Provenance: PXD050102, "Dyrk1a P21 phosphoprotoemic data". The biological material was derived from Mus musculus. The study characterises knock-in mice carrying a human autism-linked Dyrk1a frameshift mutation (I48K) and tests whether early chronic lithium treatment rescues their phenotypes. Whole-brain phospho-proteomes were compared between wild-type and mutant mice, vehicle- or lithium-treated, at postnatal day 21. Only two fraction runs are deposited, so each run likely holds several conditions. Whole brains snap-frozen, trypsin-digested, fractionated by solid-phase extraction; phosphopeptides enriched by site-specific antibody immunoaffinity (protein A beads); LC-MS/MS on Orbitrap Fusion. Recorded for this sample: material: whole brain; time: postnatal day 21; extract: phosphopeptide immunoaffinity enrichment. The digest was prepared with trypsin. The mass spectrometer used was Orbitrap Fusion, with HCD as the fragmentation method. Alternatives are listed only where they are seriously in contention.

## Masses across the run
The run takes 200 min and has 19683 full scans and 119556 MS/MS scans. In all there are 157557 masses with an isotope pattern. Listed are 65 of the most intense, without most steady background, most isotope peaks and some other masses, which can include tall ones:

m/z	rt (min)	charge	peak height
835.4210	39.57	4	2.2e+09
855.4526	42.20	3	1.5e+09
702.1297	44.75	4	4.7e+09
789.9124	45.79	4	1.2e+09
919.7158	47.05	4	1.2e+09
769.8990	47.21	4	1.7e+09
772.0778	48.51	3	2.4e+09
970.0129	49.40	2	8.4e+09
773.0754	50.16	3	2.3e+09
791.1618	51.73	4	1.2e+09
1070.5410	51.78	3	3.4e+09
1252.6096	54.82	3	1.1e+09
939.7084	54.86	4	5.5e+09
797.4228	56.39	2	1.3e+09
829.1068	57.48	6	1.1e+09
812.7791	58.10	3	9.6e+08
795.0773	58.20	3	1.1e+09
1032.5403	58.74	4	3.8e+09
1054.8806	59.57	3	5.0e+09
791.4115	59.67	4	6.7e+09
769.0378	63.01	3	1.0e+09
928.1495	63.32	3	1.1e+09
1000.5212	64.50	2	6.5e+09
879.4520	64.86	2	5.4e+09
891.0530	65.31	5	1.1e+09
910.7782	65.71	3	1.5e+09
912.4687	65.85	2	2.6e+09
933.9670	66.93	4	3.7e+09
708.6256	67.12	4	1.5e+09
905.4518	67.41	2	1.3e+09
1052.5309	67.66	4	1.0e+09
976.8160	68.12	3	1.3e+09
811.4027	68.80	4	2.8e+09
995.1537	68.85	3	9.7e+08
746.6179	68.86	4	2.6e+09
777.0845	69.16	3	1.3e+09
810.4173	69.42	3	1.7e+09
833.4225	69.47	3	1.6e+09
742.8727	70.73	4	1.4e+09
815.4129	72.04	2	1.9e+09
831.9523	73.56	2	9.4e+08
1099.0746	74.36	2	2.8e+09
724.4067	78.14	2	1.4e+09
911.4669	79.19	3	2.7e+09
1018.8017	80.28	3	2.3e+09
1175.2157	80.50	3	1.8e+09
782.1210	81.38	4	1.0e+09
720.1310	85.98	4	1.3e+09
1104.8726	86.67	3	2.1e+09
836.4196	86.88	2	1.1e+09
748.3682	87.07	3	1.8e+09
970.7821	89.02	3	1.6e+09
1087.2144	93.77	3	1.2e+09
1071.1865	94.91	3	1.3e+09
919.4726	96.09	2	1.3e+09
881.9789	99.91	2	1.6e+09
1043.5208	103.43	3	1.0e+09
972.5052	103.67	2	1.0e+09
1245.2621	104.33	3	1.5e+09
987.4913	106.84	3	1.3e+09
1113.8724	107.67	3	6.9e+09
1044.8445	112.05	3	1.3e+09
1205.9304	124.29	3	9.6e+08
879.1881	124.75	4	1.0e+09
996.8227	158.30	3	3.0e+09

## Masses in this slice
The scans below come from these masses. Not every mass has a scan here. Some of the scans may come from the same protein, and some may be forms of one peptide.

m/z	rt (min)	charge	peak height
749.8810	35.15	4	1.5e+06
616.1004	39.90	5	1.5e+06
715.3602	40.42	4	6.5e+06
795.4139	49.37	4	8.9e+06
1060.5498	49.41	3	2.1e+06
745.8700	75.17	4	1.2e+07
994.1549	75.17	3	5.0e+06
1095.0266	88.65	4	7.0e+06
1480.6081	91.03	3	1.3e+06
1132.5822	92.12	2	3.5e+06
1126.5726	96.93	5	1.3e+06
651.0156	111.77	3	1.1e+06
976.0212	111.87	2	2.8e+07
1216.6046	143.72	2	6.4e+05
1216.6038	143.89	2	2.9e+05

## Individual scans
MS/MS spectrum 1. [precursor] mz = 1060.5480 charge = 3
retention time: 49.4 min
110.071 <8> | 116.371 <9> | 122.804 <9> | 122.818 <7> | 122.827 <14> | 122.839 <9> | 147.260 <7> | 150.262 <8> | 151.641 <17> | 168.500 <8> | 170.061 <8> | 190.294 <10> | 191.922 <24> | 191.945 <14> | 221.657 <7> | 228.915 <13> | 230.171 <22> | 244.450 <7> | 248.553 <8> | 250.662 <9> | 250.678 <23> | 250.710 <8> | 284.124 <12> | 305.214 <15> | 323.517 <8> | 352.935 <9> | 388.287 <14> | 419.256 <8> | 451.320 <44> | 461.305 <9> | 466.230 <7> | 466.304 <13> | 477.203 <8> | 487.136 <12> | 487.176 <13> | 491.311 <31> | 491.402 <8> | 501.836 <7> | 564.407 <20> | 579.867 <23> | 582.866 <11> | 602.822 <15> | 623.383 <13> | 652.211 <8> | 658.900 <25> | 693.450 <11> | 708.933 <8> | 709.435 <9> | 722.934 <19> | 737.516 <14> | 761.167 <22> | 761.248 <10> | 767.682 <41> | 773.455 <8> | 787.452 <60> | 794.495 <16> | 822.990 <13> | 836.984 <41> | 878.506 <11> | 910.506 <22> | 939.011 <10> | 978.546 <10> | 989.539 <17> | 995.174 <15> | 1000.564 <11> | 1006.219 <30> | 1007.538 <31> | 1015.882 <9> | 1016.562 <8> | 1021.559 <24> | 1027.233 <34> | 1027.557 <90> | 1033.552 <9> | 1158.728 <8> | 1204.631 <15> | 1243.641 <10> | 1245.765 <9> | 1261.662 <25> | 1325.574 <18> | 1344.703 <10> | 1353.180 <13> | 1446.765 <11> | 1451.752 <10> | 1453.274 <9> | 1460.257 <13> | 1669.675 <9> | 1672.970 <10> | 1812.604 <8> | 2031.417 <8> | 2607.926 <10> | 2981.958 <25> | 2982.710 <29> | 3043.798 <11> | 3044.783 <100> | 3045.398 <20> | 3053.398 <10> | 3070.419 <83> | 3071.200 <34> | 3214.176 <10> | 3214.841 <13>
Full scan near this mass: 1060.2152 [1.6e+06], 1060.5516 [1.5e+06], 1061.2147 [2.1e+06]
Sequence: [TMTpro]-K[TMTpro]GHVQSAQEVM[Oxidation]GPES[Phospho]DTELK[TMTpro] selected as M+1 - 99%
Protein: Nuclear receptor coactivator 7 (Ncoa7, Q6DFV7)
Fragment annotation:
ion	m/z
y1	451.32
y2	564.41
y3	693.45
y4	794.50
b1	737.52
b3 2+	466.30
b5	1158.73
b5 2+	579.87
b6	1245.77
b6 2+	623.38
b7 2+	658.90
b8 2+	722.93
b9 2+	787.45
b10	1672.97
b10 2+	836.98
b11 2+	910.51
b12 2+	939.01
y6-H3PO4	978.55
y8-H3PO4	1204.63
y8-H3PO4 2+	602.82
y9-H3PO4	1261.66
prec-H3PO4 3+	1027.56
int. GPE	284.12
imm(H)	110.07
cleaved tag	305.21

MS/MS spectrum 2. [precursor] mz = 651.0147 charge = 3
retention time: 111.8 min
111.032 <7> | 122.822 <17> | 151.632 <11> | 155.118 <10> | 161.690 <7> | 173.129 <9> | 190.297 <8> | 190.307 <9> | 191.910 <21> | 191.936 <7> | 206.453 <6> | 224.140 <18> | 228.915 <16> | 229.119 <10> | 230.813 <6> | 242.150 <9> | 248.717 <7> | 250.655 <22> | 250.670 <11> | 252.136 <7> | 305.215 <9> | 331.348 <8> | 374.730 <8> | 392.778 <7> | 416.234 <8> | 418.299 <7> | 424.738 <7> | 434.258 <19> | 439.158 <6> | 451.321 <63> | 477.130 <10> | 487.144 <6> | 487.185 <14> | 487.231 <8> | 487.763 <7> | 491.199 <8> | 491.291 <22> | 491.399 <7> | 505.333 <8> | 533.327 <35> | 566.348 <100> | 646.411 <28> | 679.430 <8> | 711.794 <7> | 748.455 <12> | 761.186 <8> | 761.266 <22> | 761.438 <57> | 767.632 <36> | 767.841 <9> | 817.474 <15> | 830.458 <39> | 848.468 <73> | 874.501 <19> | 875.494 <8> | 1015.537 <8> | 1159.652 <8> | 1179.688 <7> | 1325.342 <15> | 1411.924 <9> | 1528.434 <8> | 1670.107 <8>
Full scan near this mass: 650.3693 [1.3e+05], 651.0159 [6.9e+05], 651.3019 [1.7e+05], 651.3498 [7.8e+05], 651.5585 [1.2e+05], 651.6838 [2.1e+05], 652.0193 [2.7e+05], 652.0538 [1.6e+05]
Sequence: [TMTpro]-EVLDSLGSS[Phospho]LDK[TMTpro] - 80% / [TMTpro]-EVLDSLGS[Phospho]SLDK[TMTpro] - 15%
The peaks do not settle the modification site.
Protein: Nuclear receptor coactivator 7 (Ncoa7, Q6DFV7)
Fragment annotation, taking the likeliest candidate:
ion	m/z
y1	451.32
y2	566.35
y3	679.43
b1	434.26
b2	533.33
b3	646.41
b4	761.44
b5	848.47
y4-H3PO4	748.46
y4-H3PO4 2+	374.73
y6-NH3 2+	487.23
b5-H2O	830.46
a2	505.33
int. LD	229.12
cleaved tag	305.22

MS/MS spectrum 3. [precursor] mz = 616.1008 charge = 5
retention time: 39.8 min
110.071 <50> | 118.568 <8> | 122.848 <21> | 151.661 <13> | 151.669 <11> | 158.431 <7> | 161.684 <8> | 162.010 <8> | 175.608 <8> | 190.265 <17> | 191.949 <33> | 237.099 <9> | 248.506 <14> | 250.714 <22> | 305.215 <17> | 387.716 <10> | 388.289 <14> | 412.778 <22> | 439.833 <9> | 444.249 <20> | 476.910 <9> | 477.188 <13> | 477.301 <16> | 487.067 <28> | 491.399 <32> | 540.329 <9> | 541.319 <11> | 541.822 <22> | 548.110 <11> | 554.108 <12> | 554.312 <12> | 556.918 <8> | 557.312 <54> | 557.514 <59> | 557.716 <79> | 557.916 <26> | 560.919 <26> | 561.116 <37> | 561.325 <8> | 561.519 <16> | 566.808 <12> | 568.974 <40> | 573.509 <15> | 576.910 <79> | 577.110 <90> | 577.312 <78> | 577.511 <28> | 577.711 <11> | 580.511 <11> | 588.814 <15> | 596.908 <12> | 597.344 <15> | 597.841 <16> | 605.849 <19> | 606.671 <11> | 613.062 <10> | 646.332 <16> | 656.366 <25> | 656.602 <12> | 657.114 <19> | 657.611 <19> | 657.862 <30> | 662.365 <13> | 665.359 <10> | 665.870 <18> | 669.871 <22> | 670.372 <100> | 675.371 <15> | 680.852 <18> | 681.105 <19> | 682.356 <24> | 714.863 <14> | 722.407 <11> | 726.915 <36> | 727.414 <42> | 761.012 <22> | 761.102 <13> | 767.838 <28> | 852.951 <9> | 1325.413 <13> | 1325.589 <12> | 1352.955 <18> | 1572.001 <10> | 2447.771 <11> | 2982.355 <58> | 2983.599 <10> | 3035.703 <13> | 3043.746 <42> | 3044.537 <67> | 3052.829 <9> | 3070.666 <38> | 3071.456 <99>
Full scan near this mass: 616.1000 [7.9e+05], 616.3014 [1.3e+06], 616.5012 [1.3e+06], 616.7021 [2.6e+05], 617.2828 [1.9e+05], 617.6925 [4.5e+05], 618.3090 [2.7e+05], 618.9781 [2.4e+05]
Sequence: [TMTpro]-SK[TMTpro]EEQELHDIHS[Phospho]T[Phospho]RS[Phospho]K[TMTpro] - 95%
Protein: Neuronal membrane glycoprotein M6-a (Gpm6a, P35802)
Fragment annotation:
ion	m/z
y3 2+	387.72
b2 2+	412.78
b3 2+	477.30
b4 2+	541.82
b5 2+	605.85
b6 2+	670.37
b7 2+	726.92
b9 2+	852.95
b9 3+	568.97
b10 3+	606.67
imm(H)	110.07
cleaved tag	305.22
b7 2+ 13C	727.41

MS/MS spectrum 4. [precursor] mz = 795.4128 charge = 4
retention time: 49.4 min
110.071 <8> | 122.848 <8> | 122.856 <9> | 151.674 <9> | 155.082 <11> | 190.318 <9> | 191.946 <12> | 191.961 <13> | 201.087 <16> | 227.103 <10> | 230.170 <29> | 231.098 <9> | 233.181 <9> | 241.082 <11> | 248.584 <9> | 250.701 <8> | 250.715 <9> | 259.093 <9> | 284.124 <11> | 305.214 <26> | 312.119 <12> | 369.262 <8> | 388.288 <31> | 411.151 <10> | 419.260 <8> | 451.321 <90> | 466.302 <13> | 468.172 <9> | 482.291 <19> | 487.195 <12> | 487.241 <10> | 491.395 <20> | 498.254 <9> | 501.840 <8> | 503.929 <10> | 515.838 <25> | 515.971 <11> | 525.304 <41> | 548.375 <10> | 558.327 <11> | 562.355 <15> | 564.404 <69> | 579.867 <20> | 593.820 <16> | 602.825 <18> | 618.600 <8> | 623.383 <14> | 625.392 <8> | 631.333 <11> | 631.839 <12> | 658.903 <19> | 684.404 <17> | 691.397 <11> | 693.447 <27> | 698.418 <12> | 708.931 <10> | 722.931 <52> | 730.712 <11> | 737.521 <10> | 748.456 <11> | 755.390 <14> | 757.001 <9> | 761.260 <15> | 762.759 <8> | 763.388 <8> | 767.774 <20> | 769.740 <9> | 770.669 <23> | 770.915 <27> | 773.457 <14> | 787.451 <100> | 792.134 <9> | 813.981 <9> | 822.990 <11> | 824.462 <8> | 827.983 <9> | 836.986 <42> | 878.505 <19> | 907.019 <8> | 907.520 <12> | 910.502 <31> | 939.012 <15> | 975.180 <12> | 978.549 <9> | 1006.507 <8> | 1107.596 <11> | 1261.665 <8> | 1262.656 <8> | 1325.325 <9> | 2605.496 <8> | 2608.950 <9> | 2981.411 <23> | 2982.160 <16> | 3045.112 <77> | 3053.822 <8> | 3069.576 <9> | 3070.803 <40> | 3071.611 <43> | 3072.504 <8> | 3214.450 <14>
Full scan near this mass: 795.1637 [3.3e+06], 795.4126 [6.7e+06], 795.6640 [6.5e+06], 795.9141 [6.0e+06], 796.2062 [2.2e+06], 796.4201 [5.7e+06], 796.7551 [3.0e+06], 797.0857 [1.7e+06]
Sequence: [TMTpro]-K[TMTpro]GHVQSAQEVM[Oxidation]GPES[Phospho]DTELK[TMTpro] - 70% / [TMTpro]-K[TMTpro]GHVQSAQEVM[Oxidation]GPESDT[Phospho]ELK[TMTpro] - 30%
The peaks do not settle the modification site.
Protein: Nuclear receptor coactivator 7 (Ncoa7, Q6DFV7)
Fragment annotation, taking the likeliest candidate:
ion	m/z
y1	451.32
y2	564.40
y3	693.45
b1	737.52
b1 2+	369.26
b3 2+	466.30
b4 2+	515.84
b5 2+	579.87
b6 2+	623.38
b7 2+	658.90
b8 2+	722.93
b8 3+	482.29
b9 2+	787.45
b9 3+	525.30
b10 2+	836.99
b10 3+	558.33
b11 2+	910.50
b12 2+	939.01
y6-H3PO4	978.55
y7-H3PO4	1107.60
y8-H3PO4 2+	602.83
y9-H3PO4	1261.67
y9-H3PO4 2+	631.33
b10-H2O 2+	827.98
prec-H3PO4 4+	770.92
int. GP	155.08
int. PE	227.10
int. TE	231.10
int. GPE	284.12
imm(H)	110.07
cleaved tag	305.21
y9-H3PO4 2+ 13C	631.84

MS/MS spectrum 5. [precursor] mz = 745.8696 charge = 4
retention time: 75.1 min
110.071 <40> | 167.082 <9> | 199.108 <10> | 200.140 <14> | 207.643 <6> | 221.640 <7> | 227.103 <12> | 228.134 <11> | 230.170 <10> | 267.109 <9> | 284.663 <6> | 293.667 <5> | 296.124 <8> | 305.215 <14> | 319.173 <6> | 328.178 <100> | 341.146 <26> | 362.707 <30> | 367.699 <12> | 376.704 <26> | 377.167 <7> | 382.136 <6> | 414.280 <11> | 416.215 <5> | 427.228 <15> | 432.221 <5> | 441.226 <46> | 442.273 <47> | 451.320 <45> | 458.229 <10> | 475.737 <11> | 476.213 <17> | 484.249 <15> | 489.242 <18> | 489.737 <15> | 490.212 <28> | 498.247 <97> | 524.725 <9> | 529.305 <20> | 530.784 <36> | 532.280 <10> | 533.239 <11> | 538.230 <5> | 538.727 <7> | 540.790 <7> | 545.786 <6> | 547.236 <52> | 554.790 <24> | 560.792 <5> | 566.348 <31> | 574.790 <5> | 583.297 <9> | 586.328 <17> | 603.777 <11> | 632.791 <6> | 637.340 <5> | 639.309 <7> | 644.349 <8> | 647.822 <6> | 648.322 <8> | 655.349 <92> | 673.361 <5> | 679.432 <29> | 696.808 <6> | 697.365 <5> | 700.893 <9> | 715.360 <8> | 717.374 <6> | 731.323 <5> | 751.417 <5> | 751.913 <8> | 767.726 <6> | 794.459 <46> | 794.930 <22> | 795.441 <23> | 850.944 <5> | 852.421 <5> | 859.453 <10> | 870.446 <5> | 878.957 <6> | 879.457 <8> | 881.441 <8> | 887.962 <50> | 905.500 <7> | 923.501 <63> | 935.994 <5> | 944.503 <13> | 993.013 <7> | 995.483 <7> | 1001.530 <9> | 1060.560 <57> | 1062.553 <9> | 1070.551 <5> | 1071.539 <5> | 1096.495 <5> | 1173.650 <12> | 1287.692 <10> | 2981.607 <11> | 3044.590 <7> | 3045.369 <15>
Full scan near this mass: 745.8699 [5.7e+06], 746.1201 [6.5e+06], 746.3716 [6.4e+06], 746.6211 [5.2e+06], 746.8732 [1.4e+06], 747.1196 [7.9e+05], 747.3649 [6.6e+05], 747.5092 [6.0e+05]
Sequence: [TMTpro]-HSGS[Phospho]PENLGESTLNIHEDLDK[TMTpro] - 99%
Protein: Nuclear receptor coactivator 7 (Ncoa7, Q6DFV7)
Fragment annotation:
ion	m/z
y1	451.32
y2	566.35
y3	679.43
y4	794.46
y5	923.50
y6	1060.56
y6 2+	530.78
y7	1173.65
y8	1287.69
y8 2+	644.35
y9 2+	700.89
y10 2+	751.42
y11 2+	794.93
y12 2+	859.45
y13 2+	887.96
y14 2+	944.50
y15 2+	1001.53
b1	442.27
b1 2+	221.64
b2	529.31
b3	586.33
b3 2+	293.67
b4 2+	377.17
b6 2+	490.21
b7 2+	547.24
b8 2+	603.78
b10 2+	696.81
y12-NH3 2+	850.94
y13-H2O 2+	878.96
y13-NH3 2+	879.46
y14-NH3 2+	935.99
y15-NH3 2+	993.01
b3-H2O 2+	284.66
b4-H3PO4	655.35
b4-H3PO4 2+	328.18
b5-H3PO4 2+	376.70
b6-H3PO4	881.44
b6-H3PO4 2+	441.23
b7-H3PO4	995.48
b7-H3PO4 2+	498.25
b7-H2O 2+	538.23
b7-NH3 2+	538.73
b8-H3PO4 2+	554.79
b9-H3PO4 2+	583.30
b10-H3PO4 2+	647.82
b11-H2O 2+	731.32
a1	414.28
int. PE-CO	199.11
int. NL-CO	200.14
int. PE	227.10
int. NL	228.13
int. HE	267.11
int. PEN	341.15
int. HED	382.14
int. STLN	416.22
imm(H)	110.07
cleaved tag	305.22
b10-H3PO4 2+ 13C	648.32
y10 2+ 13C	751.91

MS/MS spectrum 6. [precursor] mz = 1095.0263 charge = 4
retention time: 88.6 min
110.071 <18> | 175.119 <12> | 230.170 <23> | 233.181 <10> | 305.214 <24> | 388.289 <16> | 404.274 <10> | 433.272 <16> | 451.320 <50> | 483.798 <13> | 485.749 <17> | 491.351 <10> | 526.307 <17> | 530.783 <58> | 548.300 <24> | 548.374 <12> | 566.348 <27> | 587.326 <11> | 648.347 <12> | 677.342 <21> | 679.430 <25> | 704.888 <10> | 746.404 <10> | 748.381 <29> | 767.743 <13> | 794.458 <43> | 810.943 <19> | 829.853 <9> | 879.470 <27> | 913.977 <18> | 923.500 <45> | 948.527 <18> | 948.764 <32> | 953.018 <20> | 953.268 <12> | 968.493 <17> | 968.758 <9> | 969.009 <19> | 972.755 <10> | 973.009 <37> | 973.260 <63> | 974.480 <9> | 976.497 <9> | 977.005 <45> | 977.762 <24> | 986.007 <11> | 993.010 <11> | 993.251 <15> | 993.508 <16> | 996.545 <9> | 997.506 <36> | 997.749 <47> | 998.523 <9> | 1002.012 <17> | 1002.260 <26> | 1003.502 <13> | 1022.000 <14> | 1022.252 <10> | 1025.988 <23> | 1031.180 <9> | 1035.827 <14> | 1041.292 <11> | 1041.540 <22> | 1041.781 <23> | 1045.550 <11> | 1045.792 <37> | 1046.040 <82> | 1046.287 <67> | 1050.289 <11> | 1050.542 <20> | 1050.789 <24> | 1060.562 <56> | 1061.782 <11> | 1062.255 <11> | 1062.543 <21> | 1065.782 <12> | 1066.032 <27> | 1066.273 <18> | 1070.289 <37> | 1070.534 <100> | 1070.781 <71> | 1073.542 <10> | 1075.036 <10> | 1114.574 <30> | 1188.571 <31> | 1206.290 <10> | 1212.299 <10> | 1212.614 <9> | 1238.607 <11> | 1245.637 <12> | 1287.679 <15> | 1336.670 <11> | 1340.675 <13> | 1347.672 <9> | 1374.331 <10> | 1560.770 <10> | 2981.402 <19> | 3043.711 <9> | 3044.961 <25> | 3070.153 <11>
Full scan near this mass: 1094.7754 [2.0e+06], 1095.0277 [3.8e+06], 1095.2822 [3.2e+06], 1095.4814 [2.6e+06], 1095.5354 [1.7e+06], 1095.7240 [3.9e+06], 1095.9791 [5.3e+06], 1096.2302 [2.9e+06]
Sequence: [TMTpro]-QDEAPEVDK[TMTpro]HS[Phospho]GS[Phospho]PENLGESTLNIHEDLDK[TMTpro] selected as M+1 - 75% / [TMTpro]-QDEAPEVDK[TMTpro]HS[Phospho]GSPENLGES[Phospho]TLNIHEDLDK[TMTpro] selected as M+1 - 5% / [TMTpro]-QDEAPEVDK[TMTpro]HSGS[Phospho]PENLGES[Phospho]TLNIHEDLDK[TMTpro] selected as M+1 - 5%
The peaks do not settle the modification site.
Protein: Nuclear receptor coactivator 7 (Ncoa7, Q6DFV7)
Fragment annotation, taking the likeliest candidate:
ion	m/z
y1	451.32
y2	566.35
y3	679.43
y4	794.46
y5	923.50
y6	1060.56
y6 2+	530.78
y7 2+	587.33
y8	1287.68
y17 2+	1114.57
b1	433.27
b2	548.30
b3	677.34
b4	748.38
b6	974.48
b7	1073.54
b8	1188.57
b9 2+	810.94
b10 2+	879.47
y15-NH3 2+	993.01
b11-H3PO4 2+	913.98
b13-H3PO4 2+	1025.99
a7	1045.55
prec-H3PO4 4+	1070.29
imm(H)	110.07
cleaved tag	305.21
y15-NH3 2+ 13C	993.51
prec-H3PO4 4+ 13C	1070.53
prec-H3PO4 4+ 13C2	1070.78

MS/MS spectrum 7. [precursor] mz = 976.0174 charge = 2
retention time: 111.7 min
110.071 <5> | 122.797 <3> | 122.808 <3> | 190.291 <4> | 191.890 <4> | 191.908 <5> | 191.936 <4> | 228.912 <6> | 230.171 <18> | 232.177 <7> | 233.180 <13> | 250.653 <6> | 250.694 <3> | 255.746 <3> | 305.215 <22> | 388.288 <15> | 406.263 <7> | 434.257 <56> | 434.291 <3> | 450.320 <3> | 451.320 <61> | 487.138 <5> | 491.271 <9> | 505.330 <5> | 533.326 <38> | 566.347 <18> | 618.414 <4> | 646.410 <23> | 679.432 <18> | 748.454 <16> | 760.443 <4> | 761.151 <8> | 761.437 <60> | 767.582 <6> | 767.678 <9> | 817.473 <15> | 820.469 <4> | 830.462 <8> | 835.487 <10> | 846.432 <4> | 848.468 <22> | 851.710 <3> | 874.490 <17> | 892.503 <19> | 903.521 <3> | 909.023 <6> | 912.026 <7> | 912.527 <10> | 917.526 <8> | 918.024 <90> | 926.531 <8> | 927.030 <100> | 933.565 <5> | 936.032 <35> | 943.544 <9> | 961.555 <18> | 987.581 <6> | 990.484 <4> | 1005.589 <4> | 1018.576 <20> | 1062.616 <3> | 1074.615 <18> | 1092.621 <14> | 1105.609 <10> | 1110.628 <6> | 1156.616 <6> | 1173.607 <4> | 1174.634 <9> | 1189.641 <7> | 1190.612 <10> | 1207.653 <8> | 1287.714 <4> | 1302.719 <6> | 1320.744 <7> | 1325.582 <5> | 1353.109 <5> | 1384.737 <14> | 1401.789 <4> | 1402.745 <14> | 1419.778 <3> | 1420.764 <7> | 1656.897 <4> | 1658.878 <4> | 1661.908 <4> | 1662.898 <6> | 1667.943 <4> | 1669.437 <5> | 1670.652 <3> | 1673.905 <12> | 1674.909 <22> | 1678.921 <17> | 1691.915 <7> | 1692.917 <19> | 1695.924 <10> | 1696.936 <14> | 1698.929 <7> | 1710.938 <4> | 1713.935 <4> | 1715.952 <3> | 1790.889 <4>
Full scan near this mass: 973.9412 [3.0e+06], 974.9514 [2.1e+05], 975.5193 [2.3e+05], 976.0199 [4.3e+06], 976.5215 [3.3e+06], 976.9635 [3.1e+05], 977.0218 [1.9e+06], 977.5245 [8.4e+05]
Sequence: [TMTpro]-EVLDSLGSS[Phospho]LDK[TMTpro] - 99%
Protein: Nuclear receptor coactivator 7 (Ncoa7, Q6DFV7)
Fragment annotation:
ion	m/z
y1	451.32
y2	566.35
y3	679.43
y4	846.43
y6	990.48
b1	434.26
b2	533.33
b3	646.41
b4	761.44
b5	848.47
b6	961.56
b7	1018.58
b8	1105.61
y1-NH3	434.29
y4-H3PO4	748.45
y5-H3PO4	835.49
y6-H3PO4	892.50
y7-H3PO4	1005.59
y8-H3PO4	1092.62
y9-H3PO4	1207.65
y10-H3PO4	1320.74
b5-H2O	830.46
b6-H2O	943.54
b9-H3PO4	1174.63
b10-H3PO4	1287.71
b11-H3PO4	1402.75
a1	406.26
a2	505.33
a3	618.41
a5	820.47
a6	933.57
prec-H3PO4 2+	927.03
cleaved tag	305.22

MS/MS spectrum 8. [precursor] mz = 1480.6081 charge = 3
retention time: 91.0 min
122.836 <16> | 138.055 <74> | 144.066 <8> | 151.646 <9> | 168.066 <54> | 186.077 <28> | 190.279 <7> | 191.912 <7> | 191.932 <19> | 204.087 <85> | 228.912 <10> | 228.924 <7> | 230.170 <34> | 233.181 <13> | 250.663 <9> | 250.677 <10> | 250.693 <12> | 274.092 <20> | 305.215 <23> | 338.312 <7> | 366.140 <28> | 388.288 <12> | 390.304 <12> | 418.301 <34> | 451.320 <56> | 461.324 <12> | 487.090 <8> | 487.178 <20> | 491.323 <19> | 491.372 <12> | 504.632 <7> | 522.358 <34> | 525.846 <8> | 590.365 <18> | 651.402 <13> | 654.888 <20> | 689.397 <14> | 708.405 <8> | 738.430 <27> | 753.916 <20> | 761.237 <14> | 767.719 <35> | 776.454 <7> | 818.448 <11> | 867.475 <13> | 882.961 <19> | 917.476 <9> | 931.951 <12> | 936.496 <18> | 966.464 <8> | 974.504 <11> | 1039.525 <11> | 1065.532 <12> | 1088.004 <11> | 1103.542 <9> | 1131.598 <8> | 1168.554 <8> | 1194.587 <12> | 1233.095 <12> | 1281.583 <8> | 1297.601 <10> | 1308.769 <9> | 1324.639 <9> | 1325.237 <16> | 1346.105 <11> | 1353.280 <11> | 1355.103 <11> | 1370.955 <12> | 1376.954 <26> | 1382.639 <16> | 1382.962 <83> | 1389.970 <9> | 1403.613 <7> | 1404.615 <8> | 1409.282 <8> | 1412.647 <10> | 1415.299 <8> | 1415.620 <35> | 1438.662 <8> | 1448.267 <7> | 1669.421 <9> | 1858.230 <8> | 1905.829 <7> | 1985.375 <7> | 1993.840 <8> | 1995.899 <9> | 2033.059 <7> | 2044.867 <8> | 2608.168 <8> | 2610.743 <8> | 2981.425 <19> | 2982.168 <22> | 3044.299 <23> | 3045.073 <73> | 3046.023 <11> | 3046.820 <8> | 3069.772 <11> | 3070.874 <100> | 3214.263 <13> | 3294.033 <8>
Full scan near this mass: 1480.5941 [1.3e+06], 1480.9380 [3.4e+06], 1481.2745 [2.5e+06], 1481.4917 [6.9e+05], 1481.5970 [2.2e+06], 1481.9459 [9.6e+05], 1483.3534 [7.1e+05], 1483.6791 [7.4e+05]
Sequence: [TMTpro]-IAK[TMTpro]EEES[Phospho]EEES[Phospho]NEEEEEDDEEES[Phospho]ESEAK[TMTpro] - 99%
Protein: SWI/SNF-related matrix-associated actin-dependent regulator of chromatin subfamily A member 2 (Smarca2, Q6DIC0)
Fragment annotation:
ion	m/z
y1	451.32
y2	522.36
y3	651.40
y4	738.43
y5	867.48
b1	418.30
b3 2+	461.32
b4 2+	525.85
b5 2+	590.37
b6	1308.77
b6 2+	654.89
b10 2+	931.95
y6-H3PO4	936.50
y7-H3PO4	1065.53
y8-H3PO4	1194.59
y10-H3PO4	1438.66
b7-H3PO4 2+	689.40
b8-H3PO4 2+	753.92
b9-H3PO4 2+	818.45
b10-H3PO4 2+	882.96
b11-H3PO4 2+	966.46
b13-H3PO4 2+	1088.00
a1	390.30
cleaved tag	305.22

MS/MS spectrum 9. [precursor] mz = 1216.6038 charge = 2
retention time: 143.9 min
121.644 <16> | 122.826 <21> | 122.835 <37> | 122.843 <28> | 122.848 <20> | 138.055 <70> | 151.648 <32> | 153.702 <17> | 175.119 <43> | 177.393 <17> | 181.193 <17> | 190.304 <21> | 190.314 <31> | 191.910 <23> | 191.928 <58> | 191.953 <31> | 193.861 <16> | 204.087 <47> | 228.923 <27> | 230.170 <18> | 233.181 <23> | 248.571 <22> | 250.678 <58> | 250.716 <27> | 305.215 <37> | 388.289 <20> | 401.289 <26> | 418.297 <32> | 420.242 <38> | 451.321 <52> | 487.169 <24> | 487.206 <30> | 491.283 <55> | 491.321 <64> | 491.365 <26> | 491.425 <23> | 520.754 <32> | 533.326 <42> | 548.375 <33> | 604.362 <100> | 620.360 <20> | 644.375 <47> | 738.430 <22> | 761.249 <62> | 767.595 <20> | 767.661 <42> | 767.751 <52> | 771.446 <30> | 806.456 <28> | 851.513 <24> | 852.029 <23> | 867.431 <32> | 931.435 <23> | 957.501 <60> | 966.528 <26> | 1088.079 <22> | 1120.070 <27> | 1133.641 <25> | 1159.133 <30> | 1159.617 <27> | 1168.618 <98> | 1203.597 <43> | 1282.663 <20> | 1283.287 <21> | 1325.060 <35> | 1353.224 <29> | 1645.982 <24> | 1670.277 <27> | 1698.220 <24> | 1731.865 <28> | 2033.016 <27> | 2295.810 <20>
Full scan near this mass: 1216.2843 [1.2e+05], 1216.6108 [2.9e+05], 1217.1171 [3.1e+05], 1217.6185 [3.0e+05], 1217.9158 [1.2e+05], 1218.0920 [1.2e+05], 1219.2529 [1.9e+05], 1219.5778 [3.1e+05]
Sequence: [TMTpro]-DALPS[Phospho]PGEWEDLASEK[TMTpro] - 90%
Protein: a variant or close relative of Nuclear receptor coactivator 7 (Ncoa7, Q6DFV7)
Fragment annotation:
ion	m/z
y1	451.32
y4	738.43
y5	851.51
y6	966.53
b1	420.24
b2	491.28
b3	604.36
cleaved tag	305.22

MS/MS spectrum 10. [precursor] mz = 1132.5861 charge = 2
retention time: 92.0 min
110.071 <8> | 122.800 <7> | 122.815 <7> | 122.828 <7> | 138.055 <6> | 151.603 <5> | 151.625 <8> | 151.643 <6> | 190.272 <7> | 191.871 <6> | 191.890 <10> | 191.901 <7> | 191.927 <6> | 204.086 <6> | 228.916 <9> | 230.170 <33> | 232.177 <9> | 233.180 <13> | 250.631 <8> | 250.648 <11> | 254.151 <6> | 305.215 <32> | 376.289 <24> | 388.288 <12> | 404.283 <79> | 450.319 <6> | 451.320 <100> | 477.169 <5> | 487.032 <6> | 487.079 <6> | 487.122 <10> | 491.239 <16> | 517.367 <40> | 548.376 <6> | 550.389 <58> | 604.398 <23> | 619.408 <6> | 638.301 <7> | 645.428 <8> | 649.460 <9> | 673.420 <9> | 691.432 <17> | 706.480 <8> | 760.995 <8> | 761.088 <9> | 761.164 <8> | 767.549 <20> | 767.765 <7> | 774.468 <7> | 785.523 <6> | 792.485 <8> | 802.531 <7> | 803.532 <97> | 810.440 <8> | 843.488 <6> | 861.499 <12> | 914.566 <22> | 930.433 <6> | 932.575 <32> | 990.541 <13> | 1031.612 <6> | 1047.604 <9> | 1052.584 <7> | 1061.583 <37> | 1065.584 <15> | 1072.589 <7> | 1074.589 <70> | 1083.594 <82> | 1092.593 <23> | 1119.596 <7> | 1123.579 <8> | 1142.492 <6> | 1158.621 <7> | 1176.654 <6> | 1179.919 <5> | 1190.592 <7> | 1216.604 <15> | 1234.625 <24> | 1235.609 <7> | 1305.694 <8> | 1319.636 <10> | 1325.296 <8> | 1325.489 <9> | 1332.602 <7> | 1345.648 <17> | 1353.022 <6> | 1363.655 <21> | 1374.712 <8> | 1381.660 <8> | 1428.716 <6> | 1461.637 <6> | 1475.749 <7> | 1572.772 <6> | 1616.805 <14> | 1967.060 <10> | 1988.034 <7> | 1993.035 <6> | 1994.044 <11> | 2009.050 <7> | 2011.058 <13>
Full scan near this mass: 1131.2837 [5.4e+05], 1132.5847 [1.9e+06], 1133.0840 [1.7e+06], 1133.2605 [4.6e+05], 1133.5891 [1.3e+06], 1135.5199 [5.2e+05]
Sequence: [TMTpro]-VLSSTS[Phospho]EEDEPGVVK[TMTpro] - 98%
Protein: Nuclear receptor coactivator 7 (Ncoa7, Q6DFV7)
Fragment annotation:
ion	m/z
y1	451.32
y2	550.39
y3	649.46
y4	706.48
y5	803.53
y6	932.58
y7	1047.60
y8	1176.65
y9	1305.69
b1	404.28
b2	517.37
b3	604.40
b4	691.43
b5	792.49
b9	1332.60
b10	1461.64
y6-H2O	914.57
y10-H3PO4	1374.71
y11-H3PO4	1475.75
b4-H2O	673.42
b5-H2O	774.47
b6-H3PO4	861.50
b7-H3PO4	990.54
b8-H3PO4	1119.60
b9-H3PO4	1234.63
b10-H3PO4	1363.66
b13-H3PO4	1616.81
a1	376.29
prec-H3PO4 2+	1083.59
prec-H2O 2+	1123.58
int. PGV	254.15
cleaved tag	305.22

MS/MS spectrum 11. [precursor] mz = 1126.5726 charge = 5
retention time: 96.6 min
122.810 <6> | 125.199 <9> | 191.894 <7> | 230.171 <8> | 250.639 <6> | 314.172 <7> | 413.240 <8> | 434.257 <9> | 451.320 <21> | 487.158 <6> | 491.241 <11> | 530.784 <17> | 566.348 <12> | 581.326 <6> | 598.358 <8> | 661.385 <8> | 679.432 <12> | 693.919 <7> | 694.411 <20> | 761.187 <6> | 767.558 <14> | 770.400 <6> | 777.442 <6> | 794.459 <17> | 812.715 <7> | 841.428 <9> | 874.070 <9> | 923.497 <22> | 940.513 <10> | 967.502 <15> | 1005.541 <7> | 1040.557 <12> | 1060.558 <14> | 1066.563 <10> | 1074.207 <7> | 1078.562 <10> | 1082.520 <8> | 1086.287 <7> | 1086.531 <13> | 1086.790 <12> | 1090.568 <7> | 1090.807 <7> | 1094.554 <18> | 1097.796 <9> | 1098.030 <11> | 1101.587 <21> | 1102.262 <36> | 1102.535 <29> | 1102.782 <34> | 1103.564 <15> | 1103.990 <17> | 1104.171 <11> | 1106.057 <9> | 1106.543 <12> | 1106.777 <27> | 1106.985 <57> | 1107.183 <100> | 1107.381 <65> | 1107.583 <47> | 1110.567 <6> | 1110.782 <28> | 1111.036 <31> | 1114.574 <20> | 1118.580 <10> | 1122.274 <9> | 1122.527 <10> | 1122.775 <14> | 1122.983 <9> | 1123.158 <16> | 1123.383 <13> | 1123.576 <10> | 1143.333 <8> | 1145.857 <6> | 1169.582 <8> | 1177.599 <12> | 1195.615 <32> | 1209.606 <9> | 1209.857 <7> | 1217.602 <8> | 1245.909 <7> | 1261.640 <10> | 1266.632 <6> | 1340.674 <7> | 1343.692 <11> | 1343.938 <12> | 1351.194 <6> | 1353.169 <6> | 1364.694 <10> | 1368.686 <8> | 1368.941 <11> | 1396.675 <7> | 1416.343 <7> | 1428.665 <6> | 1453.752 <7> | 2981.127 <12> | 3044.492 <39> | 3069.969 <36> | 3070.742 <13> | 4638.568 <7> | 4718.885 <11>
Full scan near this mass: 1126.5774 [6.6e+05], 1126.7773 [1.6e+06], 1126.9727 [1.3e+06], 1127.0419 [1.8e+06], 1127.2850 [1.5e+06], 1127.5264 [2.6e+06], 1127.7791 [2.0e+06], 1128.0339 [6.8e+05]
Sequence: [TMTpro]-GALDLETAEK[TMTpro]QDEAPEVDK[TMTpro]HSGS[Phospho]PENLGESTLNIHEDLDK[TMTpro] selected as M+1 - 85%
Protein: Nuclear receptor coactivator 7 (Ncoa7, Q6DFV7)
Fragment annotation:
ion	m/z
y1	451.32
y2	566.35
y3	679.43
y4	794.46
y5	923.50
y6	1060.56
y6 2+	530.78
y17 2+	1114.57
b4	661.39
b12 2+	940.51
b14 2+	1040.56
b25 3+	1209.61
y17-NH3 2+	1106.06
y19-H3PO4 2+	1177.60
prec-H3PO4 5+	1106.78
prec-H2O 5+	1122.78
prec-H3PO4 5+ 13C	1106.99
prec-H3PO4 5+ 13C2	1107.18
prec-H3PO4 5+ 13C3	1107.38
prec-H2O 5+ 13C	1122.98

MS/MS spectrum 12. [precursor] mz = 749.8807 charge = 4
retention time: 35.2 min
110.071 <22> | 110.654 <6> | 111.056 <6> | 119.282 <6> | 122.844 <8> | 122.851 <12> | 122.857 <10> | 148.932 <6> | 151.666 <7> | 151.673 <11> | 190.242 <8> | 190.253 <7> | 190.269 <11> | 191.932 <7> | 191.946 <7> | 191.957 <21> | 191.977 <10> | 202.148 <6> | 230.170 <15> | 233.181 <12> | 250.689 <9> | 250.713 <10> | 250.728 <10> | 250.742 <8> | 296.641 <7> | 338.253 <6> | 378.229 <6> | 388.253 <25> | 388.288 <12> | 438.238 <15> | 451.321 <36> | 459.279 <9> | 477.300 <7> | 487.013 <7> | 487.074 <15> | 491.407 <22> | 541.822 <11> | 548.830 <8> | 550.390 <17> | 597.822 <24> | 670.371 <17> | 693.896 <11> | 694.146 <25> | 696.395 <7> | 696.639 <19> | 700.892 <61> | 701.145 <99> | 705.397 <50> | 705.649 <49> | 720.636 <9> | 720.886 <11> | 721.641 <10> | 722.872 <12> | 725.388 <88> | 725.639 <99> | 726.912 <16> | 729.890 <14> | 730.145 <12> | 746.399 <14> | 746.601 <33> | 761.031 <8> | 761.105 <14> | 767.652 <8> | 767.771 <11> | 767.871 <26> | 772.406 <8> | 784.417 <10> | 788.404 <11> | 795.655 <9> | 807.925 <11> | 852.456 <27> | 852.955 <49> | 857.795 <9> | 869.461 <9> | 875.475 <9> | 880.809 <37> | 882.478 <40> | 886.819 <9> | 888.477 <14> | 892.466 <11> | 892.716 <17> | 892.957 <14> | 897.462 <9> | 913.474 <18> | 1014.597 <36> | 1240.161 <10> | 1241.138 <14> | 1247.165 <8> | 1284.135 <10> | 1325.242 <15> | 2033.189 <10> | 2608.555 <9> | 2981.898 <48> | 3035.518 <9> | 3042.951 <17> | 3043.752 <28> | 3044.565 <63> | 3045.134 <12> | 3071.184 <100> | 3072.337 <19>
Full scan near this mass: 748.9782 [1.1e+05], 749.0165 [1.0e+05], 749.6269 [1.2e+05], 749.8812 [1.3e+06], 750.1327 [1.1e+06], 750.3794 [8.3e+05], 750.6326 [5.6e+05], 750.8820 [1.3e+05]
Sequence: [TMTpro]-SK[TMTpro]EEQELHDIHS[Phospho]T[Phospho]RSK[TMTpro] - 50% / [TMTpro]-SK[TMTpro]EEQELHDIHS[Phospho]TRS[Phospho]K[TMTpro] - 40%
The peaks do not settle the modification site.
Protein: Neuronal membrane glycoprotein M6-a (Gpm6a, P35802)
Fragment annotation, taking the likeliest candidate:
ion	m/z
y1	451.32
y4	875.48
y4 2+	438.24
b3 2+	477.30
b4 2+	541.82
b6 2+	670.37
b7 2+	726.91
b9 2+	852.96
y7-H3PO4 2+	597.82
prec-H3PO4 4+	725.39
imm(H)	110.07
prec-H3PO4 4+ 13C	725.64

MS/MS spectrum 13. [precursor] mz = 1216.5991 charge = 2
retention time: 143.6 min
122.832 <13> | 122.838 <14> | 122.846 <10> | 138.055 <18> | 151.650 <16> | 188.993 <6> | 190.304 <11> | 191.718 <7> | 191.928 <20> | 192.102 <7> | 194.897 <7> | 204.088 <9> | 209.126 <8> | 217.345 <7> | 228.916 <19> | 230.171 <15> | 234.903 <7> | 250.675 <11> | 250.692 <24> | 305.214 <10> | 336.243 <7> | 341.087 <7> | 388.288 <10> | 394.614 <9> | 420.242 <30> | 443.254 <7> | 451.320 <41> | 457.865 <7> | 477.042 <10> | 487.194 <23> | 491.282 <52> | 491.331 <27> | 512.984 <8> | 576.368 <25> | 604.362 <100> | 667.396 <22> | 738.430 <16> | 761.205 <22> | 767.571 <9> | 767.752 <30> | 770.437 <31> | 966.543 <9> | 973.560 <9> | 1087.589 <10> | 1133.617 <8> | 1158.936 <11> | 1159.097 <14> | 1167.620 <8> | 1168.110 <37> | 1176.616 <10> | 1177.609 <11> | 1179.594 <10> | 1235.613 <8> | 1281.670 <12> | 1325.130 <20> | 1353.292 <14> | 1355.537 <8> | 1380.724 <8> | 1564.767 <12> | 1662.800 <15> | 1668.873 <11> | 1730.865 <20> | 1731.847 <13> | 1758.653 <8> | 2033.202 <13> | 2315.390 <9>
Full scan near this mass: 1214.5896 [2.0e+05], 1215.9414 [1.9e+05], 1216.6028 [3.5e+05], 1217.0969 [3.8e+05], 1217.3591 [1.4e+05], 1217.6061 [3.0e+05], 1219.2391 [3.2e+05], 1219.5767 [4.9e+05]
The same precursor as scan 9 and at about the same time. Shared peaks include that scan's b1, b2, b3, y1, y4 and y6.
Sequence: [TMTpro]-DALPS[Phospho]PGEWEDLASEK[TMTpro] - 99%
Protein: a variant or close relative of Nuclear receptor coactivator 7 (Ncoa7, Q6DFV7)
Fragment annotation:
ion	m/z
y1	451.32
y3	667.40
y4	738.43
y6	966.54
y8	1281.67
b1	420.24
b2	491.28
b3	604.36
y13-H3PO4	1730.87
b5-H3PO4	770.44
a3	576.37
prec-H3PO4 2+	1167.62
cleaved tag	305.21

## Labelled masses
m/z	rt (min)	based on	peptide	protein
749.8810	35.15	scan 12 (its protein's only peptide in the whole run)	[TMTpro]-SK[TMTpro]EEQELHDIHS[Phospho]T[Phospho]RSK[TMTpro] (site uncertain)	Gpm6a (rests on one peptide)
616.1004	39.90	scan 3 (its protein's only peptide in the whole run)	[TMTpro]-SK[TMTpro]EEQELHDIHS[Phospho]T[Phospho]RS[Phospho]K[TMTpro]	Gpm6a (rests on one peptide)
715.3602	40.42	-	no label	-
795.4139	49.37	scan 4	[TMTpro]-K[TMTpro]GHVQSAQEVM[Oxidation]GPES[Phospho]DTELK[TMTpro] (site uncertain)	Ncoa7
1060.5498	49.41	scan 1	[TMTpro]-K[TMTpro]GHVQSAQEVM[Oxidation]GPES[Phospho]DTELK[TMTpro] selected as M+1	Ncoa7
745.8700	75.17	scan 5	[TMTpro]-HSGS[Phospho]PENLGESTLNIHEDLDK[TMTpro]	Ncoa7
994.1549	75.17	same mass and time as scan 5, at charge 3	[TMTpro]-HSGS[Phospho]PENLGESTLNIHEDLDK[TMTpro]	Ncoa7
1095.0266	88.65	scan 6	[TMTpro]-QDEAPEVDK[TMTpro]HS[Phospho]GS[Phospho]PENLGESTLNIHEDLDK[TMTpro] selected as M+1 (site uncertain)	Ncoa7
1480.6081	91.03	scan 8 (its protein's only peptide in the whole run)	[TMTpro]-IAK[TMTpro]EEES[Phospho]EEES[Phospho]NEEEEEDDEEES[Phospho]ESEAK[TMTpro]	Smarca2 (rests on one peptide)
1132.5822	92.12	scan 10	[TMTpro]-VLSSTS[Phospho]EEDEPGVVK[TMTpro]	Ncoa7
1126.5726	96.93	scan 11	[TMTpro]-GALDLETAEK[TMTpro]QDEAPEVDK[TMTpro]HSGS[Phospho]PENLGESTLNIHEDLDK[TMTpro] selected as M+1	Ncoa7
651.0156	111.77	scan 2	[TMTpro]-EVLDSLGSS[Phospho]LDK[TMTpro] (site uncertain)	Ncoa7
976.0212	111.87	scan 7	[TMTpro]-EVLDSLGSS[Phospho]LDK[TMTpro]	Ncoa7
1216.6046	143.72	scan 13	[TMTpro]-DALPS[Phospho]PGEWEDLASEK[TMTpro]	a variant or close relative of Ncoa7
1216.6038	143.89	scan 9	[TMTpro]-DALPS[Phospho]PGEWEDLASEK[TMTpro]	a variant or close relative of Ncoa7

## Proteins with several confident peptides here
- Scans 1, 2, 4, 5, 6, 7, 9, 10, 11 and 13: 7 peptides of Nuclear receptor coactivator 7 (Ncoa7, Q6DFV7) or of its close relatives.